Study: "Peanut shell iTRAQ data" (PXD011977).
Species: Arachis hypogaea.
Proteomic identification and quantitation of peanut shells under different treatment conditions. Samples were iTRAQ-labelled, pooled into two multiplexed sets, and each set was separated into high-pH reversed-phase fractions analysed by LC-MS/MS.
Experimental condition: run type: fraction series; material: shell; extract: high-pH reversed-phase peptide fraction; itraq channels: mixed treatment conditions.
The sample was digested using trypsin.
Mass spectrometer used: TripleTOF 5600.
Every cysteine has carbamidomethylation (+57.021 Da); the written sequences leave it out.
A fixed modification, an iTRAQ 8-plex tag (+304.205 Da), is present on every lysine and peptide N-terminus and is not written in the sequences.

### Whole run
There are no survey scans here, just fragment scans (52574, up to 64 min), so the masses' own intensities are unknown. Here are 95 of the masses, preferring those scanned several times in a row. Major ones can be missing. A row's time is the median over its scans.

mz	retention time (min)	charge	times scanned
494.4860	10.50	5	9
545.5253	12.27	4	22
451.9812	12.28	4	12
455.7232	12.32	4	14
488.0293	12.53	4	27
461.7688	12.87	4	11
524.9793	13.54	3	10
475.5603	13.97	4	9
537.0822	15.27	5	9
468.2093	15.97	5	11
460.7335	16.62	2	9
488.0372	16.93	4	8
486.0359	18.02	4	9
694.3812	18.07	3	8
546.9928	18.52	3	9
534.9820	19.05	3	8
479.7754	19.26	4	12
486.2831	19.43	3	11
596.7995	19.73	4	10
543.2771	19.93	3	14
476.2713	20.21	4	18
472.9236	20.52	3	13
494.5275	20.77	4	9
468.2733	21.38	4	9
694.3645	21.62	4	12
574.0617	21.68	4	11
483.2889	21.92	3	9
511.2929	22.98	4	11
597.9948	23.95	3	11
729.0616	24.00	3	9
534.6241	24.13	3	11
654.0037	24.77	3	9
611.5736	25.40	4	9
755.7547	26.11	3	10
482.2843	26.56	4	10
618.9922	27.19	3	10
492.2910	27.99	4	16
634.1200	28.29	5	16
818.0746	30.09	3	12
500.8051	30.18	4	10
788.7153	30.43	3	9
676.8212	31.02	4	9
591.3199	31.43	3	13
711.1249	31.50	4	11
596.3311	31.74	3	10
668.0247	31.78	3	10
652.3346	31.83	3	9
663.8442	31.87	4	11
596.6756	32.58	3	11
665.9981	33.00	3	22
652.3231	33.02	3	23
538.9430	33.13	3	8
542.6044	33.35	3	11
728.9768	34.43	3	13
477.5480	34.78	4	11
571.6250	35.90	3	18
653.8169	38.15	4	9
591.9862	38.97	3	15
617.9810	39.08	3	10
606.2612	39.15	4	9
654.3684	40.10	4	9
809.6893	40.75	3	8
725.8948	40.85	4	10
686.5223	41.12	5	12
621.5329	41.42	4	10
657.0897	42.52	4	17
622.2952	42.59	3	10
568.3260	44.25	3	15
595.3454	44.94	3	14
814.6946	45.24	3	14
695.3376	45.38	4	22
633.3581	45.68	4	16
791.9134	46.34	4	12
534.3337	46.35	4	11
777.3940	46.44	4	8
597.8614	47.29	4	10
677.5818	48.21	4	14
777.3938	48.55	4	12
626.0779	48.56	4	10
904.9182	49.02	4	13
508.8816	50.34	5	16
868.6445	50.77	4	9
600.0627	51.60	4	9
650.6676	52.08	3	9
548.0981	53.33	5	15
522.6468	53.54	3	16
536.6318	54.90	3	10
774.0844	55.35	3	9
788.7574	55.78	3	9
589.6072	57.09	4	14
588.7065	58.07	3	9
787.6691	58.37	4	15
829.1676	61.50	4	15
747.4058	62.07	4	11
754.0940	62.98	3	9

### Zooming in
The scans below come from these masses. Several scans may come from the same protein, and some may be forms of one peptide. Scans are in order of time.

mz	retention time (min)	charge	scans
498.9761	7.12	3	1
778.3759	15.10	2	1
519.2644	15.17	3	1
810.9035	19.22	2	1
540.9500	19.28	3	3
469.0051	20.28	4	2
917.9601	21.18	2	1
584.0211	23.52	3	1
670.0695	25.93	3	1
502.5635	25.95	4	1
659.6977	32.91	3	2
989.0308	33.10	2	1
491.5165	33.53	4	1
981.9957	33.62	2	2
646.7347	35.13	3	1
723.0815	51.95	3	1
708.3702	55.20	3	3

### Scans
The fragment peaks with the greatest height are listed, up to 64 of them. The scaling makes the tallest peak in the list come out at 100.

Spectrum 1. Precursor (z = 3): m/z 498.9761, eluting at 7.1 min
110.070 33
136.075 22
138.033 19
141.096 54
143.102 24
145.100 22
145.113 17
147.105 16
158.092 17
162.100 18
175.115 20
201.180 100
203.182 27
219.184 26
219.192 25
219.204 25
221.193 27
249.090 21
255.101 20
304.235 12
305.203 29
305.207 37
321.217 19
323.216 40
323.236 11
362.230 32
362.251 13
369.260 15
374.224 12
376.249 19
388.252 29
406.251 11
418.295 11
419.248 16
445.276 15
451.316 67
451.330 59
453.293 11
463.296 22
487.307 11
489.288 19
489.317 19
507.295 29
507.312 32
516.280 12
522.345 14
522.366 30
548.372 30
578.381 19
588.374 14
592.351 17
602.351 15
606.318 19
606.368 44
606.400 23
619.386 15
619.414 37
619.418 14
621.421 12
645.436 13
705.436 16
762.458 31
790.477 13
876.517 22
Peak annotations:
  451.316 y1 +K
  619.414 y3 +PA
  790.477 y5 +GN
  445.276 y6++ +V
  507.312 b2 +TT
  606.368 b3 +V
  705.436 b4 +V
  762.458 b5 +G
  876.517 b6 +N
  489.288 b2-H2O
  588.374 b3-H2O
  578.381 a3
Proposed peptide: TTVVGNPAK
Confidence in the match: 0.99
Next best: none close
Source protein: serine O-acetyltransferase (Ahy_B07g088804, A0A444YFK6)

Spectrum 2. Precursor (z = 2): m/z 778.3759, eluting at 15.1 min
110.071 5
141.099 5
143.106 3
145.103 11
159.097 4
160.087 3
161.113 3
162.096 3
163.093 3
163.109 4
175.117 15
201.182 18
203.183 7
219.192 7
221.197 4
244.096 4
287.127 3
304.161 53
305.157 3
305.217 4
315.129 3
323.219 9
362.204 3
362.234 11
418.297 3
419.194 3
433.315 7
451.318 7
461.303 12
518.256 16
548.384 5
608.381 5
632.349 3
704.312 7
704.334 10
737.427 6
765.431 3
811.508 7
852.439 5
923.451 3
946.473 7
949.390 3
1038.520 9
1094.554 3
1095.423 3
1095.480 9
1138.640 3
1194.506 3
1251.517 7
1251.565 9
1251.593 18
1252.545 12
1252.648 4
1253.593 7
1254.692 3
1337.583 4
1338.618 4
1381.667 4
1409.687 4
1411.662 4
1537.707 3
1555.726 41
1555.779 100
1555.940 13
Peak annotations:
  175.117 y1 +R
  304.161 y2 +E
  419.194 y3 +D
  518.256 y4 +V
  704.312 y6 +AD
  1095.480 y9 +FED
  1194.506 y10 +V
  362.234 b1 +G
  461.303 b2 +V
  608.381 b3 +F
  737.427 b4 +E
  852.439 b5 +D
  1038.520 b7 +AD
  1381.667 b10 +VDE
  433.315 a2
Proposed peptide: GVFEDADVDER
Confidence in the match: 0.99
Next best: none close
Source protein: GCF C-terminal domain-containing protein (Ahy_A06g030907, A0A445CXS5)

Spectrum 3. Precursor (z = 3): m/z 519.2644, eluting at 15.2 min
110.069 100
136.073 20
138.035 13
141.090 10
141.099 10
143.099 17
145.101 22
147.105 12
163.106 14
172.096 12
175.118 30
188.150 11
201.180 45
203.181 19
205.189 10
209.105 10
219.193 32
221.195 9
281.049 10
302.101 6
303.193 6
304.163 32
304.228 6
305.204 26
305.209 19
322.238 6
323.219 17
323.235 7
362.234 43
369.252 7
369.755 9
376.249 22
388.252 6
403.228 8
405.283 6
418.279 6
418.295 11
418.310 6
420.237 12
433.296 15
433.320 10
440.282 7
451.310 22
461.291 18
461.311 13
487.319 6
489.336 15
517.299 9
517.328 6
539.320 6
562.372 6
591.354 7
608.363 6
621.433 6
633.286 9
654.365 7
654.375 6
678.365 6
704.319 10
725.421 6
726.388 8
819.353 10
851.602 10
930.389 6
The same neutral mass as scan 2, at another charge and at about the same time. Recurring here: scan 2's b1, b2, y1, y2 and y6.
Peak annotations:
  175.118 y1 +R
  304.163 y2 +E
  633.286 y5 +DVD
  704.319 y6 +A
  819.353 y7 +D
  362.234 b1 +G
  461.311 b2 +V
  608.363 b3 +F
  930.389 y8-H2O
Proposed peptide: GVFEDADVDER
Confidence in the match: 0.99
Next best: none close
Source protein: GCF C-terminal domain-containing protein (Ahy_A06g030907, A0A445CXS5)

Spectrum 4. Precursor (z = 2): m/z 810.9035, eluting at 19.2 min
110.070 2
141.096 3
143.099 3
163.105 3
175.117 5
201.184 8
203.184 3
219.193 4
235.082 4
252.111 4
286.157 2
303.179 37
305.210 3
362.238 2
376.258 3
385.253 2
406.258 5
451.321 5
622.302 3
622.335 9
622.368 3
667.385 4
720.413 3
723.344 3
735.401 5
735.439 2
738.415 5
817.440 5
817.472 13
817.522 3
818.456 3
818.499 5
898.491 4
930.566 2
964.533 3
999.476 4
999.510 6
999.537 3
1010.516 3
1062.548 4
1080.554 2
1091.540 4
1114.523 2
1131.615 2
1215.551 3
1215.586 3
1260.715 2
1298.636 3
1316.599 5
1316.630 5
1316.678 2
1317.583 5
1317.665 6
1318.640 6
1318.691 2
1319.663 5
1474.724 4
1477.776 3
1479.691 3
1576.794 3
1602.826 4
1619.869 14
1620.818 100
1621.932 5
Peak annotations:
  175.117 y1 +R
  303.179 y2 +Q
  622.302 y5 +FGD
  723.344 y6 +T
  999.476 y8 +LY
  1114.523 y9 +D
  1215.551 y10 +T
  406.258 b1 +T
  622.335 b3 +TD
  898.491 b5 +LY
  999.537 b6 +T
  1318.640 b9 +FGD
  1620.818 precursor
Proposed peptide: TTDLYTFGDQR
Confidence in the match: 0.99
Next best: none close
Source protein: Carboxypeptidase (Ahy_A09g041493, A0A445BD24)

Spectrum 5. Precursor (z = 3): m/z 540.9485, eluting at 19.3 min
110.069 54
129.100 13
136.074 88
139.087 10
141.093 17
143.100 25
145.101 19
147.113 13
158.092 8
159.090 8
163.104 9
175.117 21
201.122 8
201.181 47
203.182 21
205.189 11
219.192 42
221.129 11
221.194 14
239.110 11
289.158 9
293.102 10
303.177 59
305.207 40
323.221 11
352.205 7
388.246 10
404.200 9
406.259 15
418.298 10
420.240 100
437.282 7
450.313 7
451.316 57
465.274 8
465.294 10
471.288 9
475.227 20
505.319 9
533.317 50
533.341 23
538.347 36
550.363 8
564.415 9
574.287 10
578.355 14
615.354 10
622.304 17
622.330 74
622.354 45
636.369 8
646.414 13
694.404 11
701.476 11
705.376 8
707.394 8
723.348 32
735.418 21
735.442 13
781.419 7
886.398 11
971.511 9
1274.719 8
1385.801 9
Same neutral mass as scan 4, at another charge and at about the same time. The peaks in common include that scan's b1, b3, y1, y2, y5 and y6.
Peak annotations:
  175.117 y1 +R
  303.177 y2 +Q
  475.227 y4 +GD
  622.304 y5 +F
  723.348 y6 +T
  886.398 y7 +Y
  406.259 b1 +T
  622.330 b3 +TD
  735.418 b4 +L
  158.092 y1-NH3
  136.074 imm Y
Proposed peptide: TTDLYTFGDQR
Confidence in the match: 0.99
Next best: none close
Source protein: Carboxypeptidase (Ahy_A09g041493, A0A445BD24)

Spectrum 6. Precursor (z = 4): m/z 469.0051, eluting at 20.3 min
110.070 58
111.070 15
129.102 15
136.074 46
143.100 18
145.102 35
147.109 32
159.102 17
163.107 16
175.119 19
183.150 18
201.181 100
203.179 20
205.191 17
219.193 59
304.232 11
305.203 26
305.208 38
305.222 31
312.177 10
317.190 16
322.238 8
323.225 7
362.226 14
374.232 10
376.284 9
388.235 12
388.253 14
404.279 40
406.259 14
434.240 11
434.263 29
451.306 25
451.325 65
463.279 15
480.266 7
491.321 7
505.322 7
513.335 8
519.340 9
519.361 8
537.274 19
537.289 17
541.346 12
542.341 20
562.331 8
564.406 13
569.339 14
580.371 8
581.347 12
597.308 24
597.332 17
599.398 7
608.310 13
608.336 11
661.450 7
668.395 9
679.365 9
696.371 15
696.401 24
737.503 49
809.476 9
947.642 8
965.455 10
Peak annotations: nothing assigned
Proposed peptide: no reliable match

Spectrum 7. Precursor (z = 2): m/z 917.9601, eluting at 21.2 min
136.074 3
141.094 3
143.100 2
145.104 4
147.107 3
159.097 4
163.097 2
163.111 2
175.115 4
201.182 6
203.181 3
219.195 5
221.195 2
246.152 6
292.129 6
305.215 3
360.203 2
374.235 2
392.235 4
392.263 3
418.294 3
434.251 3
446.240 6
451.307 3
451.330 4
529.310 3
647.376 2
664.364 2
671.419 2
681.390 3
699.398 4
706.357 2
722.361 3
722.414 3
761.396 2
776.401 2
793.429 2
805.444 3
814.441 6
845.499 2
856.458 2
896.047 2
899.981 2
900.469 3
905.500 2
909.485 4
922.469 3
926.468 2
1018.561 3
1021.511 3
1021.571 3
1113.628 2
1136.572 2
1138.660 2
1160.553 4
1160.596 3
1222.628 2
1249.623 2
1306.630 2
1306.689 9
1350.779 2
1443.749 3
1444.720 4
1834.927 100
Peak annotations:
  246.152 y2 +AR
  446.240 y4 +AE
  722.361 y6 +FE
  922.469 y8 +TV
  1021.511 y9 +V
  1136.572 y10 +D
  1249.623 y11 +L
  1306.689 y12 +G
  1443.749 y13 +H
  529.310 b2 +SH
  699.398 b4 +GL
  814.441 b5 +D
  1113.628 b8 +VTV
  681.390 b4-H2O
  671.419 a4
  909.485 precursor-NH3++
  305.215 cleaved tag
Proposed peptide: SHGLDVTVFEAEAR
Confidence in the match: 0.99
Next best: none close
Source protein: Protoporphyrinogen oxidase (Ahy_B06g084835, A0A444YSV7)

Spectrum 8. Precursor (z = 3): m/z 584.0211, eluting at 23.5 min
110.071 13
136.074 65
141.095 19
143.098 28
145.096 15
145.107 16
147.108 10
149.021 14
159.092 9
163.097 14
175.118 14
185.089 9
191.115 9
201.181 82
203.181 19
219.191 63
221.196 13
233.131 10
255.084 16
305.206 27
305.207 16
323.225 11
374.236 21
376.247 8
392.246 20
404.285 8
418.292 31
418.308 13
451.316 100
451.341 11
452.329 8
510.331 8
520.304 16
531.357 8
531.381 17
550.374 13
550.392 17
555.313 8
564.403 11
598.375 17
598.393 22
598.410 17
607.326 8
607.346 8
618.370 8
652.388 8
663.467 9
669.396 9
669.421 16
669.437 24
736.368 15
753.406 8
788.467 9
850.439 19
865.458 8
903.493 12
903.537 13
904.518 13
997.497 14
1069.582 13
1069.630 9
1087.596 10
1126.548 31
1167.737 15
Peak annotations:
  451.316 y1 +K
  550.392 y2 +V
  663.467 y3 +L
  418.292 b1 +L
  531.381 b2 +L
  788.467 b4 +QE
  903.493 b5 +D
  1087.596 b7 +PS
  1069.582 b7-H2O
Proposed peptide: LLQEDPSLVK
Confidence in the match: 0.99
Next best: none close
Source protein: non-specific serine/threonine protein kinase (Ahy_A03g010860, A0A445DNT0)

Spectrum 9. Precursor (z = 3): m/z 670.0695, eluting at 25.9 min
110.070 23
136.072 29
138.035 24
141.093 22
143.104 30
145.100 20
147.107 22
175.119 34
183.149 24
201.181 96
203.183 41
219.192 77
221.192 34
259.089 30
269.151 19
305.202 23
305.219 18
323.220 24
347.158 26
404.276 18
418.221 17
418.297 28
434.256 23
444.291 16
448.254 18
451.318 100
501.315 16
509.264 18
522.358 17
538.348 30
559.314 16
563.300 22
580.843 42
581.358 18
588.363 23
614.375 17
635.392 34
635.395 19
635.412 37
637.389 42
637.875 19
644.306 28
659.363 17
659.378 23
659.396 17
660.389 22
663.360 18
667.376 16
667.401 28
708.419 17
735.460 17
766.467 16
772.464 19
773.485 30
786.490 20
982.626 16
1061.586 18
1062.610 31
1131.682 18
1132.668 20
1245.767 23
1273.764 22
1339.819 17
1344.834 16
Peak annotations:
  451.318 y1 +K
  538.348 y2 +S
  635.395 y3 +P
  1061.586 b7
  580.843 b8++ +V
  1273.764 b9 +L
  637.389 b9++
  660.389 y10-NH3++
  1245.767 a9
Proposed peptide: RPLEGFGVLVPSK isolated at M+1
Confidence in the match: 0.80
Next best: none close
Source protein: Protoporphyrinogen oxidase (Ahy_B06g084835, A0A444YSV7), if the peptide is right

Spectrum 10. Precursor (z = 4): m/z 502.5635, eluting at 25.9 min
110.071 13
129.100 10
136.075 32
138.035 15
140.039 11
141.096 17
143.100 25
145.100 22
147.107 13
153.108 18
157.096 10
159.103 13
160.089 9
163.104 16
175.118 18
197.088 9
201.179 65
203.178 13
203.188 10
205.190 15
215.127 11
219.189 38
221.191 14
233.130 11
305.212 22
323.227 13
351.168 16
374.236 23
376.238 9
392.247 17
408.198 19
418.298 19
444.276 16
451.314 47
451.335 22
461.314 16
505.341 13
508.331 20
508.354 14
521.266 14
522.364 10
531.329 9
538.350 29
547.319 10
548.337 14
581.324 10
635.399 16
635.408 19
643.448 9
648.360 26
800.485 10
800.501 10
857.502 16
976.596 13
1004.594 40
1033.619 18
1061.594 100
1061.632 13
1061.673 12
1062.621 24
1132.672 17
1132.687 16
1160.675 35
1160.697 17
Peak annotations:
  451.314 y1 +K
  538.350 y2 +S
  635.399 y3 +P
  461.314 b1 +R
  800.485 b4 +PLE
  857.502 b5 +G
  1004.594 b6 +F
  1061.594 b7 +G
  1160.675 b8 +V
  1132.687 y8-H2O
  643.448 a3
  1132.672 a8
  305.212 cleaved tag
Proposed peptide: RPLEGFGVLVPSK
Confidence in the match: 0.99
Next best: none close
Source protein: Protoporphyrinogen oxidase (Ahy_B06g084835, A0A444YSV7)

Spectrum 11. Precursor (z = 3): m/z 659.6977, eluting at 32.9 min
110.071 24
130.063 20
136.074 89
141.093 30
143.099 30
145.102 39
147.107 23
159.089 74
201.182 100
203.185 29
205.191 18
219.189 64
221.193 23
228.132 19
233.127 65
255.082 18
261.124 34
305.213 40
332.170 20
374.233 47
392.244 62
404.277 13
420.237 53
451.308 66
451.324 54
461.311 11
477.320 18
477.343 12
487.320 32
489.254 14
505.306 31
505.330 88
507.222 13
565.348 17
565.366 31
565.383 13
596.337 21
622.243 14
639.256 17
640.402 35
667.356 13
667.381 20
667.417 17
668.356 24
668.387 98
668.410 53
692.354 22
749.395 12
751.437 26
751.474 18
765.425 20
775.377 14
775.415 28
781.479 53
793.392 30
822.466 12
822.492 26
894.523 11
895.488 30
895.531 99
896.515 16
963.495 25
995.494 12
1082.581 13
Peak annotations:
  451.324 y1 +K
  565.366 y2 +N
  751.437 y3 +W
  822.466 y4 +A
  1082.581 y6 +PY
  392.244 b1 +S
  505.330 b2 +L
  668.387 b3 +Y
  781.479 b4 +L
  895.531 b5 +N
  487.320 b2-H2O
  477.343 a2
  640.402 a3
  136.074 imm Y
  159.089 imm W
  305.213 cleaved tag
Proposed peptide: SLYLNPYAWNK
Confidence in the match: 0.99
Next best: none close
Source protein: Carboxypeptidase (Ahy_A09g041493, A0A445BD24)

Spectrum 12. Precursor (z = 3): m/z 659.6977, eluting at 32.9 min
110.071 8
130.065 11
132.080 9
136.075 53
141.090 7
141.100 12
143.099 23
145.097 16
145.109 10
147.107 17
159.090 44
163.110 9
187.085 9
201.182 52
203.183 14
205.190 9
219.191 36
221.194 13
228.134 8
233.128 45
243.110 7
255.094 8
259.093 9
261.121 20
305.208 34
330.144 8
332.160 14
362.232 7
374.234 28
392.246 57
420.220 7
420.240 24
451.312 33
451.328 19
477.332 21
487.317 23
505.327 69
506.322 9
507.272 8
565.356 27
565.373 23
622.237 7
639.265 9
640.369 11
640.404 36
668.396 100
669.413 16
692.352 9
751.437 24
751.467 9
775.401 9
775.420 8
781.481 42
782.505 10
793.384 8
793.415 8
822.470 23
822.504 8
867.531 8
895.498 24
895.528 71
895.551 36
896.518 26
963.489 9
Same precursor as scan 11 and at about the same time. Recurring here: that scan's b1, b2, b3, b4, b5, y2, y3 and y4.
Peak annotations:
  451.312 y1 +K
  565.356 y2 +N
  751.437 y3 +W
  822.470 y4 +A
  392.246 b1 +S
  505.327 b2 +L
  668.396 b3 +Y
  781.481 b4 +L
  895.528 b5 +N
  487.317 b2-H2O
  477.332 a2
  640.404 a3
  228.134 LN internal
  233.128 PY-CO internal
  261.121 PY internal
  332.160 PYA internal
  136.075 imm Y
  159.090 imm W
Proposed peptide: SLYLNPYAWNK
Confidence in the match: 0.99
Next best: none close
Source protein: Carboxypeptidase (Ahy_A09g041493, A0A445BD24)

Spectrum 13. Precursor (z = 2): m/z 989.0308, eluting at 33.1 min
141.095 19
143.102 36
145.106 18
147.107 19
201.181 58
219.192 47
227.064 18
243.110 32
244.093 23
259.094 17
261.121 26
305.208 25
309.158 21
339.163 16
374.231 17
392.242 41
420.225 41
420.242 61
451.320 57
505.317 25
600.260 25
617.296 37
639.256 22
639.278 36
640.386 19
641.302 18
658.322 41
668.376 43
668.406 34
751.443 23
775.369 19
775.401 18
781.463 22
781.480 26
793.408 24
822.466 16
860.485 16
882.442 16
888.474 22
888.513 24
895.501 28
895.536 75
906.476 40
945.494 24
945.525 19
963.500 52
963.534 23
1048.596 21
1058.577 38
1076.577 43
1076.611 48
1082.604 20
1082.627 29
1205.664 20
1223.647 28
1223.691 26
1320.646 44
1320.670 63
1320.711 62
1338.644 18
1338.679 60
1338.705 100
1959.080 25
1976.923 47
Same neutral mass as scan 11, at another charge and at about the same time. The peaks in common include scan 11's b1, b4, b5, y1, y3, y4 and y6.
Peak annotations:
  451.320 y1 +K
  751.443 y3 +WN
  822.466 y4 +A
  1082.604 y6 +PY
  392.242 b1 +S
  781.480 b4 +LYL
  895.536 b5 +N
  640.386 a3
Proposed peptide: SLYLNPYAWNK
Confidence in the match: 0.90
Next best: none close
Source protein: Carboxypeptidase (Ahy_A09g041493, A0A445BD24)

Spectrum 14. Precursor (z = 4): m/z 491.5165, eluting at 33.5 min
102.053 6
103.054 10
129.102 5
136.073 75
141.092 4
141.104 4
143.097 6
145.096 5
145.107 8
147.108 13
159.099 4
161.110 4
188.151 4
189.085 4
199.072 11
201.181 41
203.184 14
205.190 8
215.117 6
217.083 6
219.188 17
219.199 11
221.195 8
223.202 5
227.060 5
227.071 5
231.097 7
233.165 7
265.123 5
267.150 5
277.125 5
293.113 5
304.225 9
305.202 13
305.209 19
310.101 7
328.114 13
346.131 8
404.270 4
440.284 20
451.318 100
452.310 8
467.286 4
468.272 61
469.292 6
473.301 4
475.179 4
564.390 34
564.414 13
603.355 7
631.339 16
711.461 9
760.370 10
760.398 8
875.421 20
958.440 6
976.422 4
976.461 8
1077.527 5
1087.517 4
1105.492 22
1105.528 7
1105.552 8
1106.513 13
Peak annotations:
  451.318 y1 +K
  711.461 y3 +FI
  468.272 b1 +Y
  631.339 b2 +Y
  760.370 b3 +E
  875.421 b4 +D
  976.461 b5 +T
  1105.492 b6 +E
  958.440 b5-H2O
  440.284 a1
  603.355 a2
  189.085 DT-CO internal
  199.072 DT-H2O internal
  217.083 DT internal
  231.097 TE internal
  293.113 YE internal
  102.053 imm E
  136.073 imm Y
  305.209 cleaved tag
Proposed peptide: YYEDTEFFIK
Confidence in the match: 0.99
Next best: none close
Source protein: Cupin type-2 domain-containing protein (Ahy_A06g027487, A0A445CNY5)

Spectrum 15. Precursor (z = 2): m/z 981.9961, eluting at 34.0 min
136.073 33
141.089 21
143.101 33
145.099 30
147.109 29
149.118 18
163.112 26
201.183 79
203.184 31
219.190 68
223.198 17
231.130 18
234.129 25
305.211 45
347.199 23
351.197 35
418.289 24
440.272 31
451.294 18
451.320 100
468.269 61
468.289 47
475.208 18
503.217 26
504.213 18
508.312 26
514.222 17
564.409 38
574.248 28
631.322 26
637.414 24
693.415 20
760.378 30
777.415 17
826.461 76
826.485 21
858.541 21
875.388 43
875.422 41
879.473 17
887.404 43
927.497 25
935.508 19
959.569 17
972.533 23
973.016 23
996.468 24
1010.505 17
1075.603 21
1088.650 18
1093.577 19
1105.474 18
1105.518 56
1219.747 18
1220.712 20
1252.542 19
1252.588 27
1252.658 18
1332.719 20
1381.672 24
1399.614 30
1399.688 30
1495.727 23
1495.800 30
The same neutral mass as scan 14, at another charge and at about the same time. Recurring here: scan 14's b1, b3, b4 and y1.
Peak annotations:
  451.320 y1 +K
  564.409 y2 +I
  858.541 y4 +FF
  1088.650 y6 +TE
  1332.719 y8 +ED
  1495.800 y9 +Y
  468.269 b1 +Y
  760.378 b3 +YE
  875.422 b4 +D
  1105.518 b6 +TE
  1252.588 b7 +F
  1399.614 b8 +F
  440.272 a1
  973.016 precursor-H2O++
Proposed peptide: YYEDTEFFIK
Confidence in the match: 0.99
Next best: none close
Source protein: Cupin type-2 domain-containing protein (Ahy_A06g027487, A0A445CNY5)

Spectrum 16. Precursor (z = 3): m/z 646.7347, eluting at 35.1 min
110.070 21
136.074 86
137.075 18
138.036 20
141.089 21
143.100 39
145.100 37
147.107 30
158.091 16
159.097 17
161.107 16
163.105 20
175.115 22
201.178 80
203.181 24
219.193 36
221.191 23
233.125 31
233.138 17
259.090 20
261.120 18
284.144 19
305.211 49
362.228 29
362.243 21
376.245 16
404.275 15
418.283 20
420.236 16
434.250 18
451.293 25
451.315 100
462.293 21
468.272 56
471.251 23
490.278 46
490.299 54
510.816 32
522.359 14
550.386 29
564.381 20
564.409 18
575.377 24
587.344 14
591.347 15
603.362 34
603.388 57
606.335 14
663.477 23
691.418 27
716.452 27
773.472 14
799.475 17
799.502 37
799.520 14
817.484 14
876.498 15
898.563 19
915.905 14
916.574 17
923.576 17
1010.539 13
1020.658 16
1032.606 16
Peak annotations:
  451.315 y1 +K
  550.386 y2 +V
  663.477 y3 +L
  923.576 y5 +PY
  462.293 y5++
  1020.658 y6 +P
  510.816 y6++
  362.228 b1 +G
  490.299 b2 +Q
  603.388 b3 +L
  716.452 b4 +L
  916.574 b6 +TV
  799.502 b5-H2O
  898.563 b6-H2O
  575.377 a3
  136.074 imm Y
  305.211 cleaved tag
Proposed peptide: GQLLTVPPYLVK isolated at M+2
Confidence in the match: 0.99
Next best: none close
Source protein: S1 motif domain-containing protein (Ahy_B06g080078, A0A444YH10)

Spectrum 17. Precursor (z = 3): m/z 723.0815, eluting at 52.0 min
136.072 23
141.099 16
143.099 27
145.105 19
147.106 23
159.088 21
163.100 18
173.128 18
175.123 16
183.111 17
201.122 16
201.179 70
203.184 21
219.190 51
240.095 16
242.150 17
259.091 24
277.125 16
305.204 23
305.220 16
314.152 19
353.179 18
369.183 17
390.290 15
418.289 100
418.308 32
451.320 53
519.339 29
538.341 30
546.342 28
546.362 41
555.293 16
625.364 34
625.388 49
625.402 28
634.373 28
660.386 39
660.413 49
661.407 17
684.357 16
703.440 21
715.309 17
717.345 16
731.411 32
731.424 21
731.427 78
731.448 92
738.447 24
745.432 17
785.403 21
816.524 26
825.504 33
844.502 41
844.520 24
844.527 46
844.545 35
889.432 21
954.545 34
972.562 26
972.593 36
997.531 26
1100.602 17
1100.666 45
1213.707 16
Peak annotations:
  451.320 y1 +K
  538.341 y2 +S
  625.388 y3 +S
  825.504 y5 +SL
  954.545 y6 +E
  418.289 b1 +L
  546.362 b2 +Q
  660.386 b3 +N
  731.427 b4 +A
  844.520 b5 +L
  972.593 b6 +Q
  1213.707 b8 +QL
  745.432 y11-H2O++
  703.440 a4
  816.524 a5
Proposed peptide: LQNALQQLESLSSK
Confidence in the match: 0.99
Next best: none close
Source protein: S1 motif domain-containing protein (Ahy_B06g080078, A0A444YH10)

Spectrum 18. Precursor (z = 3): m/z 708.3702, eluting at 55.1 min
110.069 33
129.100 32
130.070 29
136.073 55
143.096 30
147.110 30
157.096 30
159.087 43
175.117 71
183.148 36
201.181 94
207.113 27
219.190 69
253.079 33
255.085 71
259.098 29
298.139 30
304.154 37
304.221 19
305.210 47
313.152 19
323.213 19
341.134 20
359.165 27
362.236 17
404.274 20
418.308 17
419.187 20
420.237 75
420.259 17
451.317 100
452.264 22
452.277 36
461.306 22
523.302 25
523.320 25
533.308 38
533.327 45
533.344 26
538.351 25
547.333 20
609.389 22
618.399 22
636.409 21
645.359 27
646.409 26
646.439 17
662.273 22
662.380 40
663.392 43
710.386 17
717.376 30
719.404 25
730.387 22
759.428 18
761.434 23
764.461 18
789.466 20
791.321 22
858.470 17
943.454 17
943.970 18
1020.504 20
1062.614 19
Peak annotations:
  175.117 y1 +R
  663.392 y5
  420.237 b1 +D
  533.327 b2 +L
  646.409 b3 +I
  761.434 b4 +N[+0.9840]
  645.359 y5-H2O
  759.428 y6-NH3
Proposed peptide: DLIN[+0.9840]N[+0.9840]GGLDELVFELR
Confidence in the match: 0.30
Next best: DLIN[+0.9840]NGGLDELVFELR isolated at M+1 (prob. 0.10)
Source protein: Uncharacterized protein (Ahy_B02g060824, A0A445AJK4), if the peptide is right

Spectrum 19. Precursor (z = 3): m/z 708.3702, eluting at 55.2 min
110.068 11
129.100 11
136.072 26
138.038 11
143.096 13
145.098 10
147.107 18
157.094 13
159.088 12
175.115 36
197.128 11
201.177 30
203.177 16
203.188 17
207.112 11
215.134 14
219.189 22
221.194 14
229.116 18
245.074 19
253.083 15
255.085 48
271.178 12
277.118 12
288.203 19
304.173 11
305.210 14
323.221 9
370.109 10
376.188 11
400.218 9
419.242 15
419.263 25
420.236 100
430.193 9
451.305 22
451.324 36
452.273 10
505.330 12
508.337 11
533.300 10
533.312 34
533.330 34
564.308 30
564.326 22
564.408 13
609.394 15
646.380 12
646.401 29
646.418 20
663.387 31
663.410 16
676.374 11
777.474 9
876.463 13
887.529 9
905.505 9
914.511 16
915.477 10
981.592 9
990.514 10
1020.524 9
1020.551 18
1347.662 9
Peak annotations:
  288.203 y2 +LR
  564.308 y4 +FE
  663.387 y5 +V
  905.505 y7 +EL
  1020.524 y8 +D
  420.236 b1 +D
  533.330 b2 +L
  646.401 b3 +I
  876.463 b5 +N[+0.9840]N[+0.9840]
  990.514 b7 +GG
  1347.662 b10 +LDE
  271.178 y2-NH3
  400.218 y3-NH3
  915.477 b6-H2O
  505.330 a2
  376.188 VFE internal
Proposed peptide: DLIN[+0.9840]N[+0.9840]GGLDELVFELR
Confidence in the match: 0.99
Next best: none close
Source protein: Uncharacterized protein (Ahy_B02g060824, A0A445AJK4)

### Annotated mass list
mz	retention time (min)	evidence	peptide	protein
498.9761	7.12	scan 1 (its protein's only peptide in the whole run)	TTVVGNPAK	serine O-acetyltransferase (A0A444YFK6) (rests on one peptide)
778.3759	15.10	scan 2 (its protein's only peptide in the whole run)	GVFEDADVDER	GCF C-terminal domain-containing protein (A0A445CXS5) (rests on one peptide)
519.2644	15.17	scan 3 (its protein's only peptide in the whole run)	GVFEDADVDER	GCF C-terminal domain-containing protein (A0A445CXS5) (rests on one peptide)
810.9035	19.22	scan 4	TTDLYTFGDQR	Carboxypeptidase (A0A445BD24)
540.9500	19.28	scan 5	TTDLYTFGDQR	Carboxypeptidase (A0A445BD24)
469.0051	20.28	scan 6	unassigned	-
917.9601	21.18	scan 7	SHGLDVTVFEAEAR	Protoporphyrinogen oxidase (A0A444YSV7)
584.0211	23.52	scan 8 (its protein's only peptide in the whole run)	LLQEDPSLVK	non-specific serine/threonine protein kinase (A0A445DNT0) (rests on one peptide)
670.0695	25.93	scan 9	RPLEGFGVLVPSK isolated at M+1 (uncertain)	Protoporphyrinogen oxidase (A0A444YSV7), if the peptide is right
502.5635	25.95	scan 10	RPLEGFGVLVPSK	Protoporphyrinogen oxidase (A0A444YSV7)
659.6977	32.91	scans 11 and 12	SLYLNPYAWNK	Carboxypeptidase (A0A445BD24)
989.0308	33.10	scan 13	SLYLNPYAWNK	Carboxypeptidase (A0A445BD24)
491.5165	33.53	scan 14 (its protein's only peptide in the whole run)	YYEDTEFFIK	Cupin type-2 domain-containing protein (A0A445CNY5) (rests on one peptide)
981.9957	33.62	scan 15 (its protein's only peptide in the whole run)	YYEDTEFFIK	Cupin type-2 domain-containing protein (A0A445CNY5) (rests on one peptide)
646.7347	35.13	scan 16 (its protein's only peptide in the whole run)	GQLLTVPPYLVK isolated at M+2	S1 motif domain-containing protein (A0A444YH10) (rests on one peptide)
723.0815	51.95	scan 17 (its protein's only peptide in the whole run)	LQNALQQLESLSSK	S1 motif domain-containing protein (A0A444YH10) (rests on one peptide)
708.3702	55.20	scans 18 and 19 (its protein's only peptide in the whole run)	DLIN[+0.9840]N[+0.9840]GGLDELVFELR	Uncharacterized protein (A0A445AJK4) (rests on one peptide)

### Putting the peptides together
- Scans 4, 5, 11, 12 and 13: 2 peptides of Carboxypeptidase (Ahy_A09g041493, A0A445BD24). These scans cover residues 115-125 and 146-156 of its 716 residues.
- Scans 7 and 10: 2 peptides of Protoporphyrinogen oxidase (Ahy_B06g084835, A0A444YSV7). These scans cover residues 34-47 and 362-374 of its 519 residues. Scan 9 may belong here too.
- Scans 16 and 17: 2 peptides of S1 motif domain-containing protein (Ahy_B06g080078, A0A444YH10). These scans cover residues 16-29 and 179-190 of its 320 residues.